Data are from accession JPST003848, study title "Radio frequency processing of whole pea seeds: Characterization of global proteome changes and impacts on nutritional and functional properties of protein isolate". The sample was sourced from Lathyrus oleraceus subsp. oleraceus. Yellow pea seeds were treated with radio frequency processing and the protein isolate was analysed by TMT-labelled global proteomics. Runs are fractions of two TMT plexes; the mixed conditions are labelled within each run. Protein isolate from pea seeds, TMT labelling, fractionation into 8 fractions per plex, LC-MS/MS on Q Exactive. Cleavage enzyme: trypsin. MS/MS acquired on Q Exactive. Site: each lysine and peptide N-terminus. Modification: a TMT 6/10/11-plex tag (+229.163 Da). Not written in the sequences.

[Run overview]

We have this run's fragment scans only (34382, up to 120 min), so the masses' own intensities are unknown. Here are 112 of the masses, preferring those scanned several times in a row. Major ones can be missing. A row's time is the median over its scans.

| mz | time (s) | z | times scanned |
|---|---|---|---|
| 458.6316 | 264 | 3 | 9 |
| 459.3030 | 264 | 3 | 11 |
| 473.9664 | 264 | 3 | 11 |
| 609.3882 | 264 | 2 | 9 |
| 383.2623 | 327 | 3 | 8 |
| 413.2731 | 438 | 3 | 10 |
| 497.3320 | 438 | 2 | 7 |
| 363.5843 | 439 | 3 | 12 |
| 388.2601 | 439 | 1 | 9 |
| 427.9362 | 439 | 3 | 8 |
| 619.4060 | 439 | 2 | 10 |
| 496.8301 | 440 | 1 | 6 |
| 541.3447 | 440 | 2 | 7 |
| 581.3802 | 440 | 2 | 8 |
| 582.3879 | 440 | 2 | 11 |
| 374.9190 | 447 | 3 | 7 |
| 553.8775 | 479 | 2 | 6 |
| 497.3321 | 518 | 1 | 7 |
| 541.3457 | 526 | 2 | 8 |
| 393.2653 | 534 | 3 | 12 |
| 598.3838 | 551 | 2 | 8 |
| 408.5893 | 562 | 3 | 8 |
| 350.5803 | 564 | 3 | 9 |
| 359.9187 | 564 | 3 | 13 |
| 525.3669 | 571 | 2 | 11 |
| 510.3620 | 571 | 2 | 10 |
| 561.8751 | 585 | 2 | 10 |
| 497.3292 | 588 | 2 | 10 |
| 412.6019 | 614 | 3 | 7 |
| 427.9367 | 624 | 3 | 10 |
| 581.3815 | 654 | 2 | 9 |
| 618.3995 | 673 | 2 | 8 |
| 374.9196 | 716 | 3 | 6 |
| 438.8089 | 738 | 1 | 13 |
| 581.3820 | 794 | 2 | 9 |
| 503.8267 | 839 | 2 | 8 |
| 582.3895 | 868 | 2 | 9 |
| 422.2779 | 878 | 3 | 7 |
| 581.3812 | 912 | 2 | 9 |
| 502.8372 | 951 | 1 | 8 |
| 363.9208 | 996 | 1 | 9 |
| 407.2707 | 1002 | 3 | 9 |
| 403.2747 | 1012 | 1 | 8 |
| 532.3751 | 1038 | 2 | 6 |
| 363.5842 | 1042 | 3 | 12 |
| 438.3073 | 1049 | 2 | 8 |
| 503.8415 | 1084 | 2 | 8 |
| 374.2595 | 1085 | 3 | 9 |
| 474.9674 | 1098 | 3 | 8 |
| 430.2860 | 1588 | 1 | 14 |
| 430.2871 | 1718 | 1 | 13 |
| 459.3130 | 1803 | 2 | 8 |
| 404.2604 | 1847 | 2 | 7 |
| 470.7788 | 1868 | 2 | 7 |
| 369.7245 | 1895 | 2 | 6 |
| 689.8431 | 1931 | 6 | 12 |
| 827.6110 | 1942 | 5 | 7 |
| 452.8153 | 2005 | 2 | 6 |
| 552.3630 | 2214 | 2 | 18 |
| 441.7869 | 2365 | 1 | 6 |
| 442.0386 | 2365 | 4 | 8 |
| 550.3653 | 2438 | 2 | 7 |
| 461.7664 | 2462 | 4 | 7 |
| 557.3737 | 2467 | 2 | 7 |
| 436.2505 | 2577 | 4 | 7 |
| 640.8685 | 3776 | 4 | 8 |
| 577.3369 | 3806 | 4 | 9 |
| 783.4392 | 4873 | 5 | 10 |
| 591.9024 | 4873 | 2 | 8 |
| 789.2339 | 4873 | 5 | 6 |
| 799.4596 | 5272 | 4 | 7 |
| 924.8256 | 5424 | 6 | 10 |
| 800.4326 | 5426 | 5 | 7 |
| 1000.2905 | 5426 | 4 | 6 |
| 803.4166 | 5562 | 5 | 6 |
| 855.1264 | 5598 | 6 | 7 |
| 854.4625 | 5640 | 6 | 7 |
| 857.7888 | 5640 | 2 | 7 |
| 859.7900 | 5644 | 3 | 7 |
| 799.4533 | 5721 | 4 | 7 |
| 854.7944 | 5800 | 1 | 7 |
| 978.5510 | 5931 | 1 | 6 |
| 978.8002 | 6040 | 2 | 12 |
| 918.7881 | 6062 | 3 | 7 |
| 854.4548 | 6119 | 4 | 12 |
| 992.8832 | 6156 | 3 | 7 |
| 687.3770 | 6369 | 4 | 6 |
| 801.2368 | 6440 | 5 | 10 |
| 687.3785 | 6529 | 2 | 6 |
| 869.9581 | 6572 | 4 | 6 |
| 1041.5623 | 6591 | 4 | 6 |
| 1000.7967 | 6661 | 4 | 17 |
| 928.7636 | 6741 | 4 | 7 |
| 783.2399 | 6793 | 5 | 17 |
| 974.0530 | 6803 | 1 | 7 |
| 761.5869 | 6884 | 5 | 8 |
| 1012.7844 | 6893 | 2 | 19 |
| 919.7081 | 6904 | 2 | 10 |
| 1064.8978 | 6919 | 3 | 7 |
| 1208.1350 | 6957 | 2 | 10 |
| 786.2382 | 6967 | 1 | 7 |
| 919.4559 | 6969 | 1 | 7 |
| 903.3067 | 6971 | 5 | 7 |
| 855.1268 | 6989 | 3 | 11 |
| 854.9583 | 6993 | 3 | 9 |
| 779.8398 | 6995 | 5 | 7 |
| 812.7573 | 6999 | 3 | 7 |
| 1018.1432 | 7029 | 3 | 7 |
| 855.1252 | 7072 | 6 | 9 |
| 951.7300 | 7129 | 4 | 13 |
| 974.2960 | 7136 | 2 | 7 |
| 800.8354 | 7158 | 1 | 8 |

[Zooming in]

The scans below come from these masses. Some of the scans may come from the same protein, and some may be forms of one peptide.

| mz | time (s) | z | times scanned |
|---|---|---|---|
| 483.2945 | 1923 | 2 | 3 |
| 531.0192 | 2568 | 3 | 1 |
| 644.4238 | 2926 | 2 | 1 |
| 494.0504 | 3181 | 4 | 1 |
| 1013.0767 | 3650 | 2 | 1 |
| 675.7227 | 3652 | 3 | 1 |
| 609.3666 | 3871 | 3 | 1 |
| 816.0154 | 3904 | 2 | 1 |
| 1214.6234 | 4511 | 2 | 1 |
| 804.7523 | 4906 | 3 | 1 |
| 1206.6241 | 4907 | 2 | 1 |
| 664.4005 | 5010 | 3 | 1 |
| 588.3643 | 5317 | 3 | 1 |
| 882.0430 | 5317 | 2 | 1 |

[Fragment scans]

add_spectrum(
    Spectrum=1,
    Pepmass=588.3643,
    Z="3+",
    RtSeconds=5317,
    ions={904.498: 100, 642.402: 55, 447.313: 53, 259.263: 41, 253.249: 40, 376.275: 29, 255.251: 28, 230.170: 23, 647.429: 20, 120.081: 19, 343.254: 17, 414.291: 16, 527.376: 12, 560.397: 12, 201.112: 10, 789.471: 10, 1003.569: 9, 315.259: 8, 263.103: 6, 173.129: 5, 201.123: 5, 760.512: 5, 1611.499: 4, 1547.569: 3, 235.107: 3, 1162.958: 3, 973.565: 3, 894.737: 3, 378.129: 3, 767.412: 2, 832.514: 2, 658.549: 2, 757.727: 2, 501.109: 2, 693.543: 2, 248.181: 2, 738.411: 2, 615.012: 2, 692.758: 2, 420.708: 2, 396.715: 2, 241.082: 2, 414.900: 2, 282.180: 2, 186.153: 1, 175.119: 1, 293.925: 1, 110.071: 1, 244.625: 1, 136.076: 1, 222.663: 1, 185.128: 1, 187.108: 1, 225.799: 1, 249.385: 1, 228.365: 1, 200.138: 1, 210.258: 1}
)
Match: IALDFDVLSIAK (prob. 0.99)
Source protein: Phospholipase A-2-activating protein (KIW84_074342, A0A9D4ZXX3)
Peak identities: {"120.08": "F immonium", "173.13": "LS-CO internal", "185.13": "AL internal", "201.12": "LS internal", "230.17": "intact tag", "235.11": "DF-CO internal", "263.10": "DF internal", "315.26": "a1+", "343.25": "b1+", "376.28": "y1+", "378.13": "DFD internal", "414.29": "b2+", "447.31": "y2+", "527.38": "b3+", "560.40": "y3+", "642.40": "b4+", "647.43": "y4+", "760.51": "y5+", "789.47": "b5+", "904.50": "b6+", "1003.57": "b7+"}

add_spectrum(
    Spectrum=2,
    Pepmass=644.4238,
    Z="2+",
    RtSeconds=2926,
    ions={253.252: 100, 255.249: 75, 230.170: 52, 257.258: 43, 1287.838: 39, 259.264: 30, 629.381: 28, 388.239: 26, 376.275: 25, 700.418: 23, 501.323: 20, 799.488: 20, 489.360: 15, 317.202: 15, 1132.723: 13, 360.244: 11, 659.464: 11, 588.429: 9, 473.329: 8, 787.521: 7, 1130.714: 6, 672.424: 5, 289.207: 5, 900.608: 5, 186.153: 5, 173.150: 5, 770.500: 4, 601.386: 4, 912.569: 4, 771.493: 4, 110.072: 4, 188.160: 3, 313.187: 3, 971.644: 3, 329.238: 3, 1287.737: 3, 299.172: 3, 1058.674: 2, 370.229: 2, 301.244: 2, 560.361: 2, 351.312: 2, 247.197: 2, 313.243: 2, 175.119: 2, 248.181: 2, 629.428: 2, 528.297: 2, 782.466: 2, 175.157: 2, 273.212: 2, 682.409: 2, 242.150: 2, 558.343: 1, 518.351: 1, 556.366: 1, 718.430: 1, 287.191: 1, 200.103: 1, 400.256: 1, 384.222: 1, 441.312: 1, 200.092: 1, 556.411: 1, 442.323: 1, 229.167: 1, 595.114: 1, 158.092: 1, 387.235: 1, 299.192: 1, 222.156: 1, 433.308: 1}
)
Match: SAIQAVIK (prob. 0.99)
Source protein: Phospholipase A-2-activating protein (KIW84_074342, A0A9D4ZXX3)
Peak identities: {"230.17": "intact tag", "289.21": "a1+", "299.17": "QAV internal", "313.19": "AIQ internal", "317.20": "b1+", "360.24": "a2+", "370.23": "b2-H2O+", "376.28": "y1+", "384.22": "AIQA internal", "388.24": "b2+", "473.33": "a3+", "489.36": "y2+", "501.32": "b3+", "588.43": "y3+", "601.39": "a4+", "629.38": "b4+", "659.46": "y4+", "672.42": "a5+", "682.41": "b5-H2O+", "700.42": "b5+", "770.50": "y5-NH3+", "771.49": "a6+", "782.47": "b6-NH3+", "787.52": "y5+", "799.49": "b6+", "900.61": "y6+", "912.57": "b7+", "971.64": "y7+", "1287.84": "precursor+"}

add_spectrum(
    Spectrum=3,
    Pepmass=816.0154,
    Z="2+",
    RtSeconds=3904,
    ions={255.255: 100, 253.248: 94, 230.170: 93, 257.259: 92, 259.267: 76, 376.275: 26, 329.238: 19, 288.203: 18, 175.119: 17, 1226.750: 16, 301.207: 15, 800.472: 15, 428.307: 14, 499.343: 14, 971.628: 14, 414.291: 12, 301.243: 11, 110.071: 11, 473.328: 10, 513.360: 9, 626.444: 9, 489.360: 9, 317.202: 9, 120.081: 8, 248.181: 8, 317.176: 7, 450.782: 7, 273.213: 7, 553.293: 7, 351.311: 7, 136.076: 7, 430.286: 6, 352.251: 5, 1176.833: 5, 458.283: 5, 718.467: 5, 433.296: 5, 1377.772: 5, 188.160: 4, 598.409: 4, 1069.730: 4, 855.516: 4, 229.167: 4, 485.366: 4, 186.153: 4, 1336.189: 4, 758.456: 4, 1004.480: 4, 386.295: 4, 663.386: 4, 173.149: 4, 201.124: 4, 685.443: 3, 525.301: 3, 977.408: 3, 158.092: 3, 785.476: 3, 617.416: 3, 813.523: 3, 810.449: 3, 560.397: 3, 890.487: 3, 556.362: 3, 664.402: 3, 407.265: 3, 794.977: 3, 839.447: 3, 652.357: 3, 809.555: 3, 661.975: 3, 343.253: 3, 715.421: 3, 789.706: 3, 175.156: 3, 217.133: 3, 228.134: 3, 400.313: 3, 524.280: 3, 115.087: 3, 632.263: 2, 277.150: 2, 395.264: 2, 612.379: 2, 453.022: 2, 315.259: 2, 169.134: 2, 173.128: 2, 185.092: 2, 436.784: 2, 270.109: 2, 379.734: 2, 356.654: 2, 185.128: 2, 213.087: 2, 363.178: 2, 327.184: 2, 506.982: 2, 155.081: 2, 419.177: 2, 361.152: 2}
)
Match: VVAVSDITGAIK (prob. 0.90)
Source protein: glutamate dehydrogenase [NAD(P)(+)] (KIW84_042325, A0A9D4XC47)
Peak identities: {"230.17": "intact tag", "301.24": "a1+", "329.24": "b1+", "376.28": "y1+", "400.31": "a2+", "428.31": "b2+", "489.36": "y2+", "499.34": "b3+", "560.40": "y3+", "598.41": "b4+", "617.42": "y4+", "685.44": "b5+", "718.47": "y5+", "800.47": "b6+"}

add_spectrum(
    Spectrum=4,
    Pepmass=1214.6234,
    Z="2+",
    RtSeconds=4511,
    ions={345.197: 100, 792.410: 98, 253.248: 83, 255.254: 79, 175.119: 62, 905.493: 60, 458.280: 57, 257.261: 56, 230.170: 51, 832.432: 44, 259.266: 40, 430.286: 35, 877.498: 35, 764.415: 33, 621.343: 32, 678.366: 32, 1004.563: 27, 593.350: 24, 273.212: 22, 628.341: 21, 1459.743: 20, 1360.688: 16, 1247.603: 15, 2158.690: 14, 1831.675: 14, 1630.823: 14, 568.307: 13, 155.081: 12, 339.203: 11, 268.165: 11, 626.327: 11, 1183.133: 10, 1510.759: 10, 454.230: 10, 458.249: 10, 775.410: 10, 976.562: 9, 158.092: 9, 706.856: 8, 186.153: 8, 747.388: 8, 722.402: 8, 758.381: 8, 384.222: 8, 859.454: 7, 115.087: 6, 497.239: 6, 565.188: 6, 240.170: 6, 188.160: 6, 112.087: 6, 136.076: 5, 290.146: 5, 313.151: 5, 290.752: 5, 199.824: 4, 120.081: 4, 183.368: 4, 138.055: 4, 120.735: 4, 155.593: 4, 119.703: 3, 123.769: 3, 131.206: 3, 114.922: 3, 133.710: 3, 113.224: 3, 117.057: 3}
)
Match: DLYGNIVLSGGSTM[Oxidation]FPGIADR (prob. 0.99)
Source protein: Actin-3 (P46258)
Peak identities: {"112.09": "R-NH3 immonium", "120.08": "F immonium", "136.08": "Y immonium", "155.08": "PG internal", "158.09": "y1-NH3+", "175.12": "y1+", "230.17": "intact tag", "268.17": "PGI internal", "290.15": "y2+", "339.20": "PGIA internal", "345.20": "b1+", "384.22": "GNIV internal", "430.29": "a2+", "454.23": "PGIAD internal", "458.28": "b2+", "593.35": "a3+", "621.34": "b3+", "628.34": "y6+", "678.37": "b4+", "758.38": "y7-NH3+", "764.42": "a5+", "775.41": "y7+", "792.41": "b5+", "877.50": "a6+", "905.49": "b6+", "976.56": "a7+", "1004.56": "b7+", "1247.60": "y13-CH4SO+", "1360.69": "y14-CH4SO+"}

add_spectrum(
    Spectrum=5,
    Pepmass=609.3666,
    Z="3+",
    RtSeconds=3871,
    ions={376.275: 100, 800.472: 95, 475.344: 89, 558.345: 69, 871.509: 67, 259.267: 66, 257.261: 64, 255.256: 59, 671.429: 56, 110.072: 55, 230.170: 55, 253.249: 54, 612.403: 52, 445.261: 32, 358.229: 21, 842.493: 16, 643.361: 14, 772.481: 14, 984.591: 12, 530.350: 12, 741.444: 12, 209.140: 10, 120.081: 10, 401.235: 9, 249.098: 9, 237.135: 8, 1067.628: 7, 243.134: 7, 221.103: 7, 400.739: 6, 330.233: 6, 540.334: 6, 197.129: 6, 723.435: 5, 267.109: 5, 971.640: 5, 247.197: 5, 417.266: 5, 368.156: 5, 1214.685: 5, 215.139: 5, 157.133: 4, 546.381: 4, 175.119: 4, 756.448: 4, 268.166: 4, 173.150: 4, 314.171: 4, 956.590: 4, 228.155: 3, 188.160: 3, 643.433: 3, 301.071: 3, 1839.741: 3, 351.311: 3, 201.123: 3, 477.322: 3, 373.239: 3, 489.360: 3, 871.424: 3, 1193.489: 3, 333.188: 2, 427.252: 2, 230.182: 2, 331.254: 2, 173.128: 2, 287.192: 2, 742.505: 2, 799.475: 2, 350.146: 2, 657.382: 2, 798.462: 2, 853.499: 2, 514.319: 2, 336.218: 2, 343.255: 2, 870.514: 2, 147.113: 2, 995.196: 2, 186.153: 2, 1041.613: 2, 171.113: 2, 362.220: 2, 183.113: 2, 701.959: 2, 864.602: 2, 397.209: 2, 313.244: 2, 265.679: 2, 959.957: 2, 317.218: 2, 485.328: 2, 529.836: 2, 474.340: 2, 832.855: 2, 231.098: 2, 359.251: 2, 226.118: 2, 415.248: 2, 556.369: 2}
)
Match: QSLLEALTEHVK (prob. 0.99)
Source protein: Protein CutA, chloroplastic (KIW84_051568, A0A9D4WMZ9)
Peak identities: {"110.07": "H immonium", "173.13": "SL-CO internal", "183.11": "SL-H2O internal", "197.13": "LT-H2O internal", "201.12": "SL internal", "209.14": "HV-CO internal", "215.14": "LT internal", "230.17": "intact tag", "231.10": "TE internal", "237.14": "HV internal", "243.13": "LE internal", "249.10": "EH-H2O internal", "267.11": "EH internal", "314.17": "LEA internal", "330.23": "a1+", "350.15": "TEH-H2O internal", "358.23": "b1+", "359.25": "y1-NH3+", "362.22": "y4-H2O++", "368.16": "TEH internal", "376.28": "y1+", "417.27": "a2+", "427.25": "b2-H2O+", "445.26": "b2+", "475.34": "y2+", "530.35": "a3+", "540.33": "b3-H2O+", "558.35": "b3+", "612.40": "y3+", "643.43": "a4+", "671.43": "b4+", "723.44": "y4-H2O+", "741.44": "y4+", "772.48": "a5+", "800.47": "b5+", "842.49": "y5+", "853.50": "b6-H2O+", "871.51": "b6+", "984.59": "b7+", "1067.63": "b8-H2O+", "1214.69": "b9+"}

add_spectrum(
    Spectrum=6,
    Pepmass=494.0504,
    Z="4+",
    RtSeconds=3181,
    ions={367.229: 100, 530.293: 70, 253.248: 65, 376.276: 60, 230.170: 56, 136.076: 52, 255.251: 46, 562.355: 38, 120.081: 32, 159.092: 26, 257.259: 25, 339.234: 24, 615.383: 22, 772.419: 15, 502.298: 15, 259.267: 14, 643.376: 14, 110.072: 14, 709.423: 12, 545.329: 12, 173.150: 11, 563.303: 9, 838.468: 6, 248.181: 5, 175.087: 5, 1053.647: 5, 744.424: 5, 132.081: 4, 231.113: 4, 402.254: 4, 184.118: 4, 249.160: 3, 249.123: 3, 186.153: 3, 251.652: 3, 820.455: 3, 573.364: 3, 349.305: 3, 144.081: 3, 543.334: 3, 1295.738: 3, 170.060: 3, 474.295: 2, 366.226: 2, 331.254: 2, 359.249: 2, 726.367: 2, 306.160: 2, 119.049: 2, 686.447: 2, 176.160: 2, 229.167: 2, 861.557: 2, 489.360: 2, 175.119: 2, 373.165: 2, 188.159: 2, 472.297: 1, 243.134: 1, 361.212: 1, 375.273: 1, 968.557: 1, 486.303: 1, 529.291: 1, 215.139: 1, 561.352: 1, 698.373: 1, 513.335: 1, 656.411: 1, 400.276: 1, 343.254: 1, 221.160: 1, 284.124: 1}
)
Match: MLVLHPEGAVALHK (prob. 0.90)
Source protein: Phospholipase A-2-activating protein (KIW84_074342, A0A9D4ZXX3)
Peak identities: {"110.07": "H immonium", "230.17": "intact tag", "359.25": "y1-NH3+", "361.21": "b1+", "376.28": "y1+", "474.30": "b2+", "513.34": "y2+", "573.36": "b3+", "686.45": "b4+"}
Probable second peptide in the scan: HYIEFWK/3 at m/z 494.28, with b2+ 530.29, y2+ 562.36, b3+ 643.38, y3+ 709.42, b4+ 772.42, y4+ 838.47

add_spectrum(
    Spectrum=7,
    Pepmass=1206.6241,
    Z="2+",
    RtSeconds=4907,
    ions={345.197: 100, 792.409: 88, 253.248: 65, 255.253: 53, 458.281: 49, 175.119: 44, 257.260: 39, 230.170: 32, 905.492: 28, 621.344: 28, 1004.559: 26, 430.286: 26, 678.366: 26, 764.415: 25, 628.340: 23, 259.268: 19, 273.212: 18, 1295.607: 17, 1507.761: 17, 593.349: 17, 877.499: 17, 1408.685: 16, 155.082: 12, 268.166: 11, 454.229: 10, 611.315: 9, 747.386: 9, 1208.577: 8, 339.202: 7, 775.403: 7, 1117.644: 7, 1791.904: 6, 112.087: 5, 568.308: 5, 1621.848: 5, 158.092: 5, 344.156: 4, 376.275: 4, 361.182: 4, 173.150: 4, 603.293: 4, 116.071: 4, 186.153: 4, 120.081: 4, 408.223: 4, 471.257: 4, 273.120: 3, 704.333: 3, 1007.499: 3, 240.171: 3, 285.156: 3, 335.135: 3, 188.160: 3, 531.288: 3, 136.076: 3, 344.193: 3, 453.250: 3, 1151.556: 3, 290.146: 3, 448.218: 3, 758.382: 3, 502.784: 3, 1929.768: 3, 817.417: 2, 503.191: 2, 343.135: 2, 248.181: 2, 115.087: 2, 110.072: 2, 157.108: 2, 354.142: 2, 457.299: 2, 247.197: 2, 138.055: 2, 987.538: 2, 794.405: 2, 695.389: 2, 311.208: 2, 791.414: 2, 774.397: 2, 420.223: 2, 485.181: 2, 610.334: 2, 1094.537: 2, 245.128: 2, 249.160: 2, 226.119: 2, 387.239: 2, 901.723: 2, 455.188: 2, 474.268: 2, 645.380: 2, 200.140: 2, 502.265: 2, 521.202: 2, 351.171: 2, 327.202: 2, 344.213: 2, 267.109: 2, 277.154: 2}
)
Against scan 4, this peptide measures about 16.00 Da lighter. Shared peaks include scan 4's b4+, b5+, b6+, b7+, y1+, y2+, y6+ and y7+.
Match: DLYGNIVLSGGSTMFPGIADR (prob. 0.99)
Source protein: Actin-3 (P46258)
Peak identities: {"112.09": "R-NH3 immonium", "120.08": "F immonium", "136.08": "Y immonium", "155.08": "PG internal", "157.11": "y1-H2O+", "158.09": "y1-NH3+", "175.12": "y1+", "230.17": "intact tag", "245.13": "FP internal", "249.16": "LY-CO internal", "268.17": "PGI internal", "273.12": "y2-NH3+", "277.15": "LY internal", "285.16": "GNI internal", "290.15": "y2+", "327.20": "NIV internal", "335.14": "YGN internal", "339.20": "PGIA internal", "344.16": "y3-NH3+", "345.20": "b1+", "361.18": "y3+", "430.29": "a2+", "448.22": "LYGN internal", "454.23": "PGIAD internal", "458.28": "b2+", "474.27": "y4+", "531.29": "y5+", "593.35": "a3+", "610.33": "y6-H2O+", "611.32": "y6-NH3+", "621.34": "b3+", "628.34": "y6+", "678.37": "b4+", "758.38": "y7-NH3+", "764.42": "a5+", "774.40": "b5-H2O+", "775.40": "y7+", "792.41": "b5+", "877.50": "a6+", "905.49": "b6+", "987.54": "b7-NH3+", "1004.56": "b7+", "1007.50": "y9+", "1094.54": "y10+", "1117.64": "b8+", "1151.56": "y11+", "1208.58": "y12+", "1295.61": "y13+", "1408.69": "y14+", "1507.76": "y15+", "1791.90": "y18+"}

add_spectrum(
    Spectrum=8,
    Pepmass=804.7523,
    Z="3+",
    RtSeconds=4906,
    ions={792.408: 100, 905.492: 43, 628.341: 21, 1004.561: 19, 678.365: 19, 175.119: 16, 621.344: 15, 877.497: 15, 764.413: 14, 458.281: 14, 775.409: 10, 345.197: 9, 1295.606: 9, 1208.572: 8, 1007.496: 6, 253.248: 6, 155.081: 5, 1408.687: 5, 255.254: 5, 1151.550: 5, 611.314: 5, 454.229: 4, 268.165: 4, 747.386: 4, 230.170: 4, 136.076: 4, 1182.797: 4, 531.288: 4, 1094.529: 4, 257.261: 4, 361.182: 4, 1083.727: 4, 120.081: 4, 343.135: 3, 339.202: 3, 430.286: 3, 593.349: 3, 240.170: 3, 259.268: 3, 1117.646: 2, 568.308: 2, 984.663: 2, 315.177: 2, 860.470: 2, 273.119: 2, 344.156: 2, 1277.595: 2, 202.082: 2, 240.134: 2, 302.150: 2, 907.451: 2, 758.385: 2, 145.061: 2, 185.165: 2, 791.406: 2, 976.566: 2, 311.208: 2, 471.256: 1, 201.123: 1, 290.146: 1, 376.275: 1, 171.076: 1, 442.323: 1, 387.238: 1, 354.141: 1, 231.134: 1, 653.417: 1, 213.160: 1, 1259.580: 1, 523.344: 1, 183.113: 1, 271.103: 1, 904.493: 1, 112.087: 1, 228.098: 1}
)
Same neutral mass as scan 7, in a different charge state and at about the same time. Recurring here: that scan's y6+, y7+, y9+, y10+, y11+, y12+, y13+ and y14+.
Match: DLYGNIVLSGGSTMFPGIADR (prob. 0.99)
Source protein: Actin-3 (P46258)
Peak identities: {"112.09": "R-NH3 immonium", "120.08": "F immonium", "136.08": "Y immonium", "145.06": "SG internal", "155.08": "PG internal", "175.12": "y1+", "183.11": "LS-H2O internal", "185.17": "IV-CO internal", "201.12": "LS internal", "202.08": "SGG internal", "213.16": "IV internal", "230.17": "intact tag", "268.17": "PGI internal", "273.12": "y2-NH3+", "290.15": "y2+", "302.15": "FPG internal", "339.20": "PGIA internal", "344.16": "y3-NH3+", "345.20": "b1+", "361.18": "y3+", "430.29": "a2+", "454.23": "PGIAD internal", "458.28": "b2+", "531.29": "y5+", "593.35": "a3+", "611.31": "y6-NH3+", "621.34": "b3+", "628.34": "y6+", "678.37": "b4+", "758.39": "y7-NH3+", "764.41": "a5+", "775.41": "y7+", "792.41": "b5+", "877.50": "a6+", "905.49": "b6+", "976.57": "a7+", "1004.56": "b7+", "1007.50": "y9+", "1094.53": "y10+", "1117.65": "b8+", "1151.55": "y11+", "1208.57": "y12+", "1277.60": "y13-H2O+", "1295.61": "y13+", "1408.69": "y14+"}

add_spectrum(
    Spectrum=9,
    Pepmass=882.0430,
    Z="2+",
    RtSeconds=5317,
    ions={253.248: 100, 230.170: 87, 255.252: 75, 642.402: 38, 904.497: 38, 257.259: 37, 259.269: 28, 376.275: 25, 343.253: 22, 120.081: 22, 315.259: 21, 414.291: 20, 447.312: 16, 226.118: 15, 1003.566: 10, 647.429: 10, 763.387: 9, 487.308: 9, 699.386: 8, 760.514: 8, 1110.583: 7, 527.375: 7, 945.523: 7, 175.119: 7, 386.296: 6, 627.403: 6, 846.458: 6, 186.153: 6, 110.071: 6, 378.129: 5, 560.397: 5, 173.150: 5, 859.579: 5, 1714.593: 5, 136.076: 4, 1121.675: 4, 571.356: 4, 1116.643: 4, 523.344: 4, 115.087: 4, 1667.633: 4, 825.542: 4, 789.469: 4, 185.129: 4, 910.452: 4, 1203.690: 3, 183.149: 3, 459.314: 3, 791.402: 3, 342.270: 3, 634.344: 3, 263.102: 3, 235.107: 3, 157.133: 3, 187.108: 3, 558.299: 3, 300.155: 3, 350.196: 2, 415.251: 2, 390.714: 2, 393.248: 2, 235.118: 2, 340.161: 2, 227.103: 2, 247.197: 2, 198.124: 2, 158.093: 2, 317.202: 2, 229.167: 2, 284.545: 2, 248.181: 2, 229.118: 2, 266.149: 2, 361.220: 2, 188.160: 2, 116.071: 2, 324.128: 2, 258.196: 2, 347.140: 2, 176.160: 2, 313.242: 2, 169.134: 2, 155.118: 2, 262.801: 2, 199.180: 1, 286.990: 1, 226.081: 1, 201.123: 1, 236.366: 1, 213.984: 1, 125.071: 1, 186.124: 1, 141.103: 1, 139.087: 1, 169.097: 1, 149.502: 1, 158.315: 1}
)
The same neutral mass as scan 1, in a different charge state and at about the same time. The peaks in common include scan 1's b5+, b6+, b7+, y1+, y2+, y3+, y4+ and y5+.
Match: IALDFDVLSIAK (prob. 0.99)
Source protein: Phospholipase A-2-activating protein (KIW84_074342, A0A9D4ZXX3)
Peak identities: {"120.08": "F immonium", "230.17": "intact tag", "300.16": "ALD internal", "315.26": "a1+", "343.25": "b1+", "376.28": "y1+", "378.13": "DFD internal", "386.30": "a2+", "414.29": "b2+", "447.31": "y2+", "527.38": "b3+", "560.40": "y3+", "642.40": "b4+", "647.43": "y4+", "760.51": "y5+", "789.47": "b5+", "859.58": "y6+", "904.50": "b6+", "1003.57": "b7+", "1116.64": "b8+", "1121.68": "y8+", "1203.69": "b9+"}

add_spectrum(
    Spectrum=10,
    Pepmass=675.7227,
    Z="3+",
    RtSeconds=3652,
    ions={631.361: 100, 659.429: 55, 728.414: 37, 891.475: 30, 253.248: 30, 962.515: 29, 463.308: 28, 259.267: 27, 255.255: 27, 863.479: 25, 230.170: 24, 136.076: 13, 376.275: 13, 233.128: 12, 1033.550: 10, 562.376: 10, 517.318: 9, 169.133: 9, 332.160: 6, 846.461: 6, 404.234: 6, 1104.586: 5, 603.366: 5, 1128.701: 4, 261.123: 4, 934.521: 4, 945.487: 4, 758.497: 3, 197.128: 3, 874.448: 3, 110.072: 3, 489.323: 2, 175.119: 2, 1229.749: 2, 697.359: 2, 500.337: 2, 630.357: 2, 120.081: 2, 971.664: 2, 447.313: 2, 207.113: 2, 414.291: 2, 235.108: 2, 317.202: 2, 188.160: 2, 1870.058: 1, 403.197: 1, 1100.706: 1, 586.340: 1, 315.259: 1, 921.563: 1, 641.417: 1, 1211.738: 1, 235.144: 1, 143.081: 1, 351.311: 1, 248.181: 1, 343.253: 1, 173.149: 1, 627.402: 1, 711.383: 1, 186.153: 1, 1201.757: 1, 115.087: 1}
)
Match: SSLNPYAAAYVPVSK (prob. 0.99)
Source protein: CUE domain-containing protein (KIW84_060836, A0A9D4W2E5)
Peak identities: {"115.09": "AA-CO internal", "136.08": "Y immonium", "143.08": "AA internal", "169.13": "VP-CO internal", "197.13": "VP internal", "207.11": "YA-CO internal", "230.17": "intact tag", "233.13": "PY-CO internal", "235.11": "YA internal", "261.12": "PY internal", "317.20": "b1+", "332.16": "PYA internal", "376.28": "y1+", "403.20": "PYAA internal", "404.23": "b2+", "463.31": "y2+", "489.32": "a3+", "517.32": "b3+", "562.38": "y3+", "603.37": "a4+", "631.36": "b4+", "641.42": "y4-H2O+", "659.43": "y4+", "711.38": "b5-NH3+", "728.41": "b5+", "758.50": "y5+", "846.46": "y14-NH3++", "863.48": "a6+", "874.45": "b6-NH3+", "891.48": "b6+", "921.56": "y6+", "934.52": "a7+", "945.49": "b7-NH3+", "962.52": "b7+", "1033.55": "b8+", "1104.59": "b9+"}

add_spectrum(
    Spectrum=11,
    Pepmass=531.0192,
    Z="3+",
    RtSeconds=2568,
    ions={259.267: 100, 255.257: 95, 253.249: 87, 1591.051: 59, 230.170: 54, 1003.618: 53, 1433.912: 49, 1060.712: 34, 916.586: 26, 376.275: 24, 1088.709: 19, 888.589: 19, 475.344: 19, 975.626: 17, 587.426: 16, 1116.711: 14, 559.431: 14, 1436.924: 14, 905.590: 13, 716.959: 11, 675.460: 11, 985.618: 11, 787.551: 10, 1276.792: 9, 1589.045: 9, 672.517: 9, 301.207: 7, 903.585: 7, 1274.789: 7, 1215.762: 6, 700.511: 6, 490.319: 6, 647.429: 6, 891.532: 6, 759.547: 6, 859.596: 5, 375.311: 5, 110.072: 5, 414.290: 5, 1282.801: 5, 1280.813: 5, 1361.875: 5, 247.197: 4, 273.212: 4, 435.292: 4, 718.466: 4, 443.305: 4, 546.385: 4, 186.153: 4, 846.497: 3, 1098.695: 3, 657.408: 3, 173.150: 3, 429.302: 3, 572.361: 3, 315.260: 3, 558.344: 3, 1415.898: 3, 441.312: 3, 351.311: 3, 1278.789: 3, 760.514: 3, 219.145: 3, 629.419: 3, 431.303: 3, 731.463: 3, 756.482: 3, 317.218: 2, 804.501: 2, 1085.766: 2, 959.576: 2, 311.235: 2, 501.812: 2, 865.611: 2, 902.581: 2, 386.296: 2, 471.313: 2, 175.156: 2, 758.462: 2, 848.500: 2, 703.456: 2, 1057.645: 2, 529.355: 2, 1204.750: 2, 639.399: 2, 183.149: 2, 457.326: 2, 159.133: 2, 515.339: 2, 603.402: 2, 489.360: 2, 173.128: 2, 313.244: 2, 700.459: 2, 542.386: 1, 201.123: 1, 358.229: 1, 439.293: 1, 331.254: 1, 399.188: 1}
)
Match: KLSESIVK (prob. 0.99)
Source protein: Protein CutA, chloroplastic (KIW84_051568, A0A9D4WMZ9)
Peak identities: {"230.17": "intact tag", "376.28": "y1+", "475.34": "y2+", "559.43": "a1+", "587.43": "b1+", "672.52": "a2+", "675.46": "y4+", "700.51": "b2+", "759.55": "a3+", "804.50": "y5+", "888.59": "a4+", "891.53": "y6+", "916.59": "b4+", "975.63": "a5+", "1003.62": "b5+", "1088.71": "a6+", "1098.70": "b6-H2O+", "1116.71": "b6+", "1215.76": "b7+"}
Probable second peptide in the scan: QLSVVHPINK/3 at m/z 531.67, with b2+ 471.31, y2+ 490.32, b3+ 558.34, y3+ 603.40, b4+ 657.41, y4+ 700.46, b5+ 756.48

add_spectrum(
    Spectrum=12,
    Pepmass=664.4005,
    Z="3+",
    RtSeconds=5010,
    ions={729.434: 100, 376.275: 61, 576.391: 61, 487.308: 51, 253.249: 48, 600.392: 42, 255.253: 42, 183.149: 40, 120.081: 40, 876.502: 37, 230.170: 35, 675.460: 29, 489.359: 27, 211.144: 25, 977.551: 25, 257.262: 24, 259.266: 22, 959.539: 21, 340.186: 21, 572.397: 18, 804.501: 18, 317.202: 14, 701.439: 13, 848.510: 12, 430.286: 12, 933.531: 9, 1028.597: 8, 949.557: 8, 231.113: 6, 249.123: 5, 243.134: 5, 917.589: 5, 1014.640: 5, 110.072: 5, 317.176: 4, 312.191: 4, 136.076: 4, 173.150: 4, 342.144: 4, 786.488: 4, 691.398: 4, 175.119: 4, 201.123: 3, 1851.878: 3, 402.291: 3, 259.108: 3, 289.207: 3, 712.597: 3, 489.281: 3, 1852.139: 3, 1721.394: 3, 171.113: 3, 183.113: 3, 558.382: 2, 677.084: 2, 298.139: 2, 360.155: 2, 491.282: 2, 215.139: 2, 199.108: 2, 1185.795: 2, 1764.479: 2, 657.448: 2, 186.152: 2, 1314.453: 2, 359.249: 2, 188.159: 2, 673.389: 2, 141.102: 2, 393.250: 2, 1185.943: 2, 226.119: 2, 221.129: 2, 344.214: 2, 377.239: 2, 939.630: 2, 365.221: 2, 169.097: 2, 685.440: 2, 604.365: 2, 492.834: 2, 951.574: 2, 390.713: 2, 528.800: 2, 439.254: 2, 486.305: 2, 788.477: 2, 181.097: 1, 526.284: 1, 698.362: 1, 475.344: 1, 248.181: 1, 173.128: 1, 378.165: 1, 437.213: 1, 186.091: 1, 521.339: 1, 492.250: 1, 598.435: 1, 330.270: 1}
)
Match: SLGIEFTPLEVSLK (prob. 0.99)
Source protein: NAD-dependent epimerase/dehydratase domain-containing protein (KIW84_043819, A0A9D5APK9)
Peak identities: {"120.08": "F immonium", "171.11": "LG internal", "173.13": "SL-CO internal", "181.10": "TP-H2O internal", "183.11": "SL-H2O internal", "183.15": "PL-CO internal", "199.11": "TP internal", "201.12": "SL internal", "211.14": "PL internal", "215.14": "IE-CO internal", "221.13": "FT-CO internal", "230.17": "intact tag", "231.11": "FT-H2O internal", "243.13": "IE internal", "249.12": "FT internal", "289.21": "a1+", "312.19": "TPL internal", "317.20": "b1+", "340.19": "PLE internal", "359.25": "y1-NH3+", "360.16": "EFT-H2O internal", "376.28": "y1+", "378.17": "EFT internal", "402.29": "a2+", "430.29": "b2+", "439.25": "PLEV internal", "487.31": "b3+", "489.36": "y2+", "526.28": "PLEVS internal", "558.38": "y3-H2O+", "572.40": "a4+", "576.39": "y3+", "600.39": "b4+", "657.45": "y4-H2O+", "675.46": "y4+", "701.44": "a5+", "729.43": "b5+", "786.49": "y5-H2O+", "804.50": "y5+", "848.51": "a6+", "876.50": "b6+", "917.59": "y6+", "949.56": "a7+", "959.54": "b7-H2O+", "977.55": "b7+", "1014.64": "y7+"}

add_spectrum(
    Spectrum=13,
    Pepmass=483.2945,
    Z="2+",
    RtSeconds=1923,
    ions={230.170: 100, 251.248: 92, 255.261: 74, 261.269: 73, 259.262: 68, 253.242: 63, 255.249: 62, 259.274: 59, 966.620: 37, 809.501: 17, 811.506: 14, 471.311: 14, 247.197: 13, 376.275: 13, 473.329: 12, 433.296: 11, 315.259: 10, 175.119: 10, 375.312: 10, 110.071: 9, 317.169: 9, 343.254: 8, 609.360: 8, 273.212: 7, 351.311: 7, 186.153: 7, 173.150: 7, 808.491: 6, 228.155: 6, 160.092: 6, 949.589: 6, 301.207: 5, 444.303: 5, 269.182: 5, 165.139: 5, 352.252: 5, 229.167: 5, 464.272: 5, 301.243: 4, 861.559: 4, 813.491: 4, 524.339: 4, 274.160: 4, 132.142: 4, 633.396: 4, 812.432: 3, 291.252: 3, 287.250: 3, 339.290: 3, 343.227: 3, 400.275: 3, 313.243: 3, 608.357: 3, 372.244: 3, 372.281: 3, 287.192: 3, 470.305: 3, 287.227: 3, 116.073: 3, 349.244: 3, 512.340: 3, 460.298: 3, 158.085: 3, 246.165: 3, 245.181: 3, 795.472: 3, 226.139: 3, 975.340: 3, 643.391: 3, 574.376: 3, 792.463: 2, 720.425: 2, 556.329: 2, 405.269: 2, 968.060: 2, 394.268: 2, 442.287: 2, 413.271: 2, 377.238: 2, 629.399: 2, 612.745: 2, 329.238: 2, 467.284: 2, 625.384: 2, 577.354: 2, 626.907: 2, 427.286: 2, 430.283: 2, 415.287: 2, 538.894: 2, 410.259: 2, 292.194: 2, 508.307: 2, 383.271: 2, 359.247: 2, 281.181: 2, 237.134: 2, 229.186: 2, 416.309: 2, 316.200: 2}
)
Match: unknown

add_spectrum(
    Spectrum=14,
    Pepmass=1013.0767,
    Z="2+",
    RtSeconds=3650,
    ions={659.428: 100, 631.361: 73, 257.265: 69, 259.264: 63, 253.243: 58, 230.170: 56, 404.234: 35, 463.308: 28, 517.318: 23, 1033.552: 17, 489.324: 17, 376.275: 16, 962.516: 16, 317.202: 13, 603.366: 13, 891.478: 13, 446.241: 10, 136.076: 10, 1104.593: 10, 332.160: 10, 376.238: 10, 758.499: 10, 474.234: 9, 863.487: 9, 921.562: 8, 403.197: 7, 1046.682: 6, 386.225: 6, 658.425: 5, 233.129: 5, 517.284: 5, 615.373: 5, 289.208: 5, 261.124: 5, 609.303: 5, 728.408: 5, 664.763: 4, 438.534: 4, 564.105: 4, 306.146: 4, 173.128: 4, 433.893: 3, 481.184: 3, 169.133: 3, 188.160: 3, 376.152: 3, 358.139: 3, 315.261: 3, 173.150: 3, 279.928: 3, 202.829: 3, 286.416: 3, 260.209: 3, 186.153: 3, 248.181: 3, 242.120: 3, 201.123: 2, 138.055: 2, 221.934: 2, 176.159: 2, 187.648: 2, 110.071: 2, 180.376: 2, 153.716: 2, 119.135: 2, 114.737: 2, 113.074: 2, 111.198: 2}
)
Same neutral mass as scan 10, at another charge and at about the same time. Shared peaks include scan 10's b7+, b8+, b9+, y1+, y2+, y4+, y5+ and y6+.
Match: SSLNPYAAAYVPVSK (prob. 0.99)
Source protein: CUE domain-containing protein (KIW84_060836, A0A9D4W2E5)
Peak identities: {"136.08": "Y immonium", "173.13": "SL-CO internal", "201.12": "SL internal", "230.17": "intact tag", "233.13": "PY-CO internal", "261.12": "PY internal", "289.21": "a1+", "306.15": "YAA internal", "317.20": "b1+", "332.16": "PYA internal", "376.24": "a2+", "376.28": "y1+", "386.23": "b2-H2O+", "403.20": "PYAA internal", "404.23": "b2+", "463.31": "y2+", "474.23": "PYAAA internal", "489.32": "a3+", "517.32": "b3+", "603.37": "a4+", "631.36": "b4+", "659.43": "y4+", "728.41": "b5+", "758.50": "y5+", "863.49": "a6+", "891.48": "b6+", "921.56": "y6+", "962.52": "b7+", "1033.55": "b8+", "1104.59": "b9+"}

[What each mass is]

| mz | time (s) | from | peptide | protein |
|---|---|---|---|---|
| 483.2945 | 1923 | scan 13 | no label | - |
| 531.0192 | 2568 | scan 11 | KLSESIVK | Protein CutA, chloroplastic (A0A9D4WMZ9) |
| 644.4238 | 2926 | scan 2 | SAIQAVIK | Phospholipase A-2-activating protein (A0A9D4ZXX3) |
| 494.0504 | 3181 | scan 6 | MLVLHPEGAVALHK | Phospholipase A-2-activating protein (A0A9D4ZXX3) |
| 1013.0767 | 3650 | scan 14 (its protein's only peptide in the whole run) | SSLNPYAAAYVPVSK | CUE domain-containing protein (A0A9D4W2E5) (rests on one peptide) |
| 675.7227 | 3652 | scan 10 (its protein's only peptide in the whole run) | SSLNPYAAAYVPVSK | CUE domain-containing protein (A0A9D4W2E5) (rests on one peptide) |
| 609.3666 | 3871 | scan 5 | QSLLEALTEHVK | Protein CutA, chloroplastic (A0A9D4WMZ9) |
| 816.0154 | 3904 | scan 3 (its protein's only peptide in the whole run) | VVAVSDITGAIK | glutamate dehydrogenase [NAD(P)(+)] (A0A9D4XC47) (rests on one peptide) |
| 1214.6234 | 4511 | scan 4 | DLYGNIVLSGGSTM[Oxidation]FPGIADR | Actin-3 (P46258) |
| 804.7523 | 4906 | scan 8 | DLYGNIVLSGGSTMFPGIADR | Actin-3 (P46258) |
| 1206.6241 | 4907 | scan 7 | DLYGNIVLSGGSTMFPGIADR | Actin-3 (P46258) |
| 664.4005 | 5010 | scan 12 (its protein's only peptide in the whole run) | SLGIEFTPLEVSLK | NAD-dependent epimerase/dehydratase domain-containing protein (A0A9D5APK9) (rests on one peptide) |
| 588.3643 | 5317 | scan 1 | IALDFDVLSIAK | Phospholipase A-2-activating protein (A0A9D4ZXX3) |
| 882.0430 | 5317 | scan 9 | IALDFDVLSIAK | Phospholipase A-2-activating protein (A0A9D4ZXX3) |

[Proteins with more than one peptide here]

- Scans 1, 2, 6 and 9: 3 peptides of Phospholipase A-2-activating protein (KIW84_074342, A0A9D4ZXX3). These scans cover residues 147-154, 575-588 and 720-731 of its 755 residues.
- Scans 5 and 11: 2 peptides of Protein CutA, chloroplastic (KIW84_051568, A0A9D4WMZ9). These scans cover residues 105-112 and 149-160 of its 192 residues.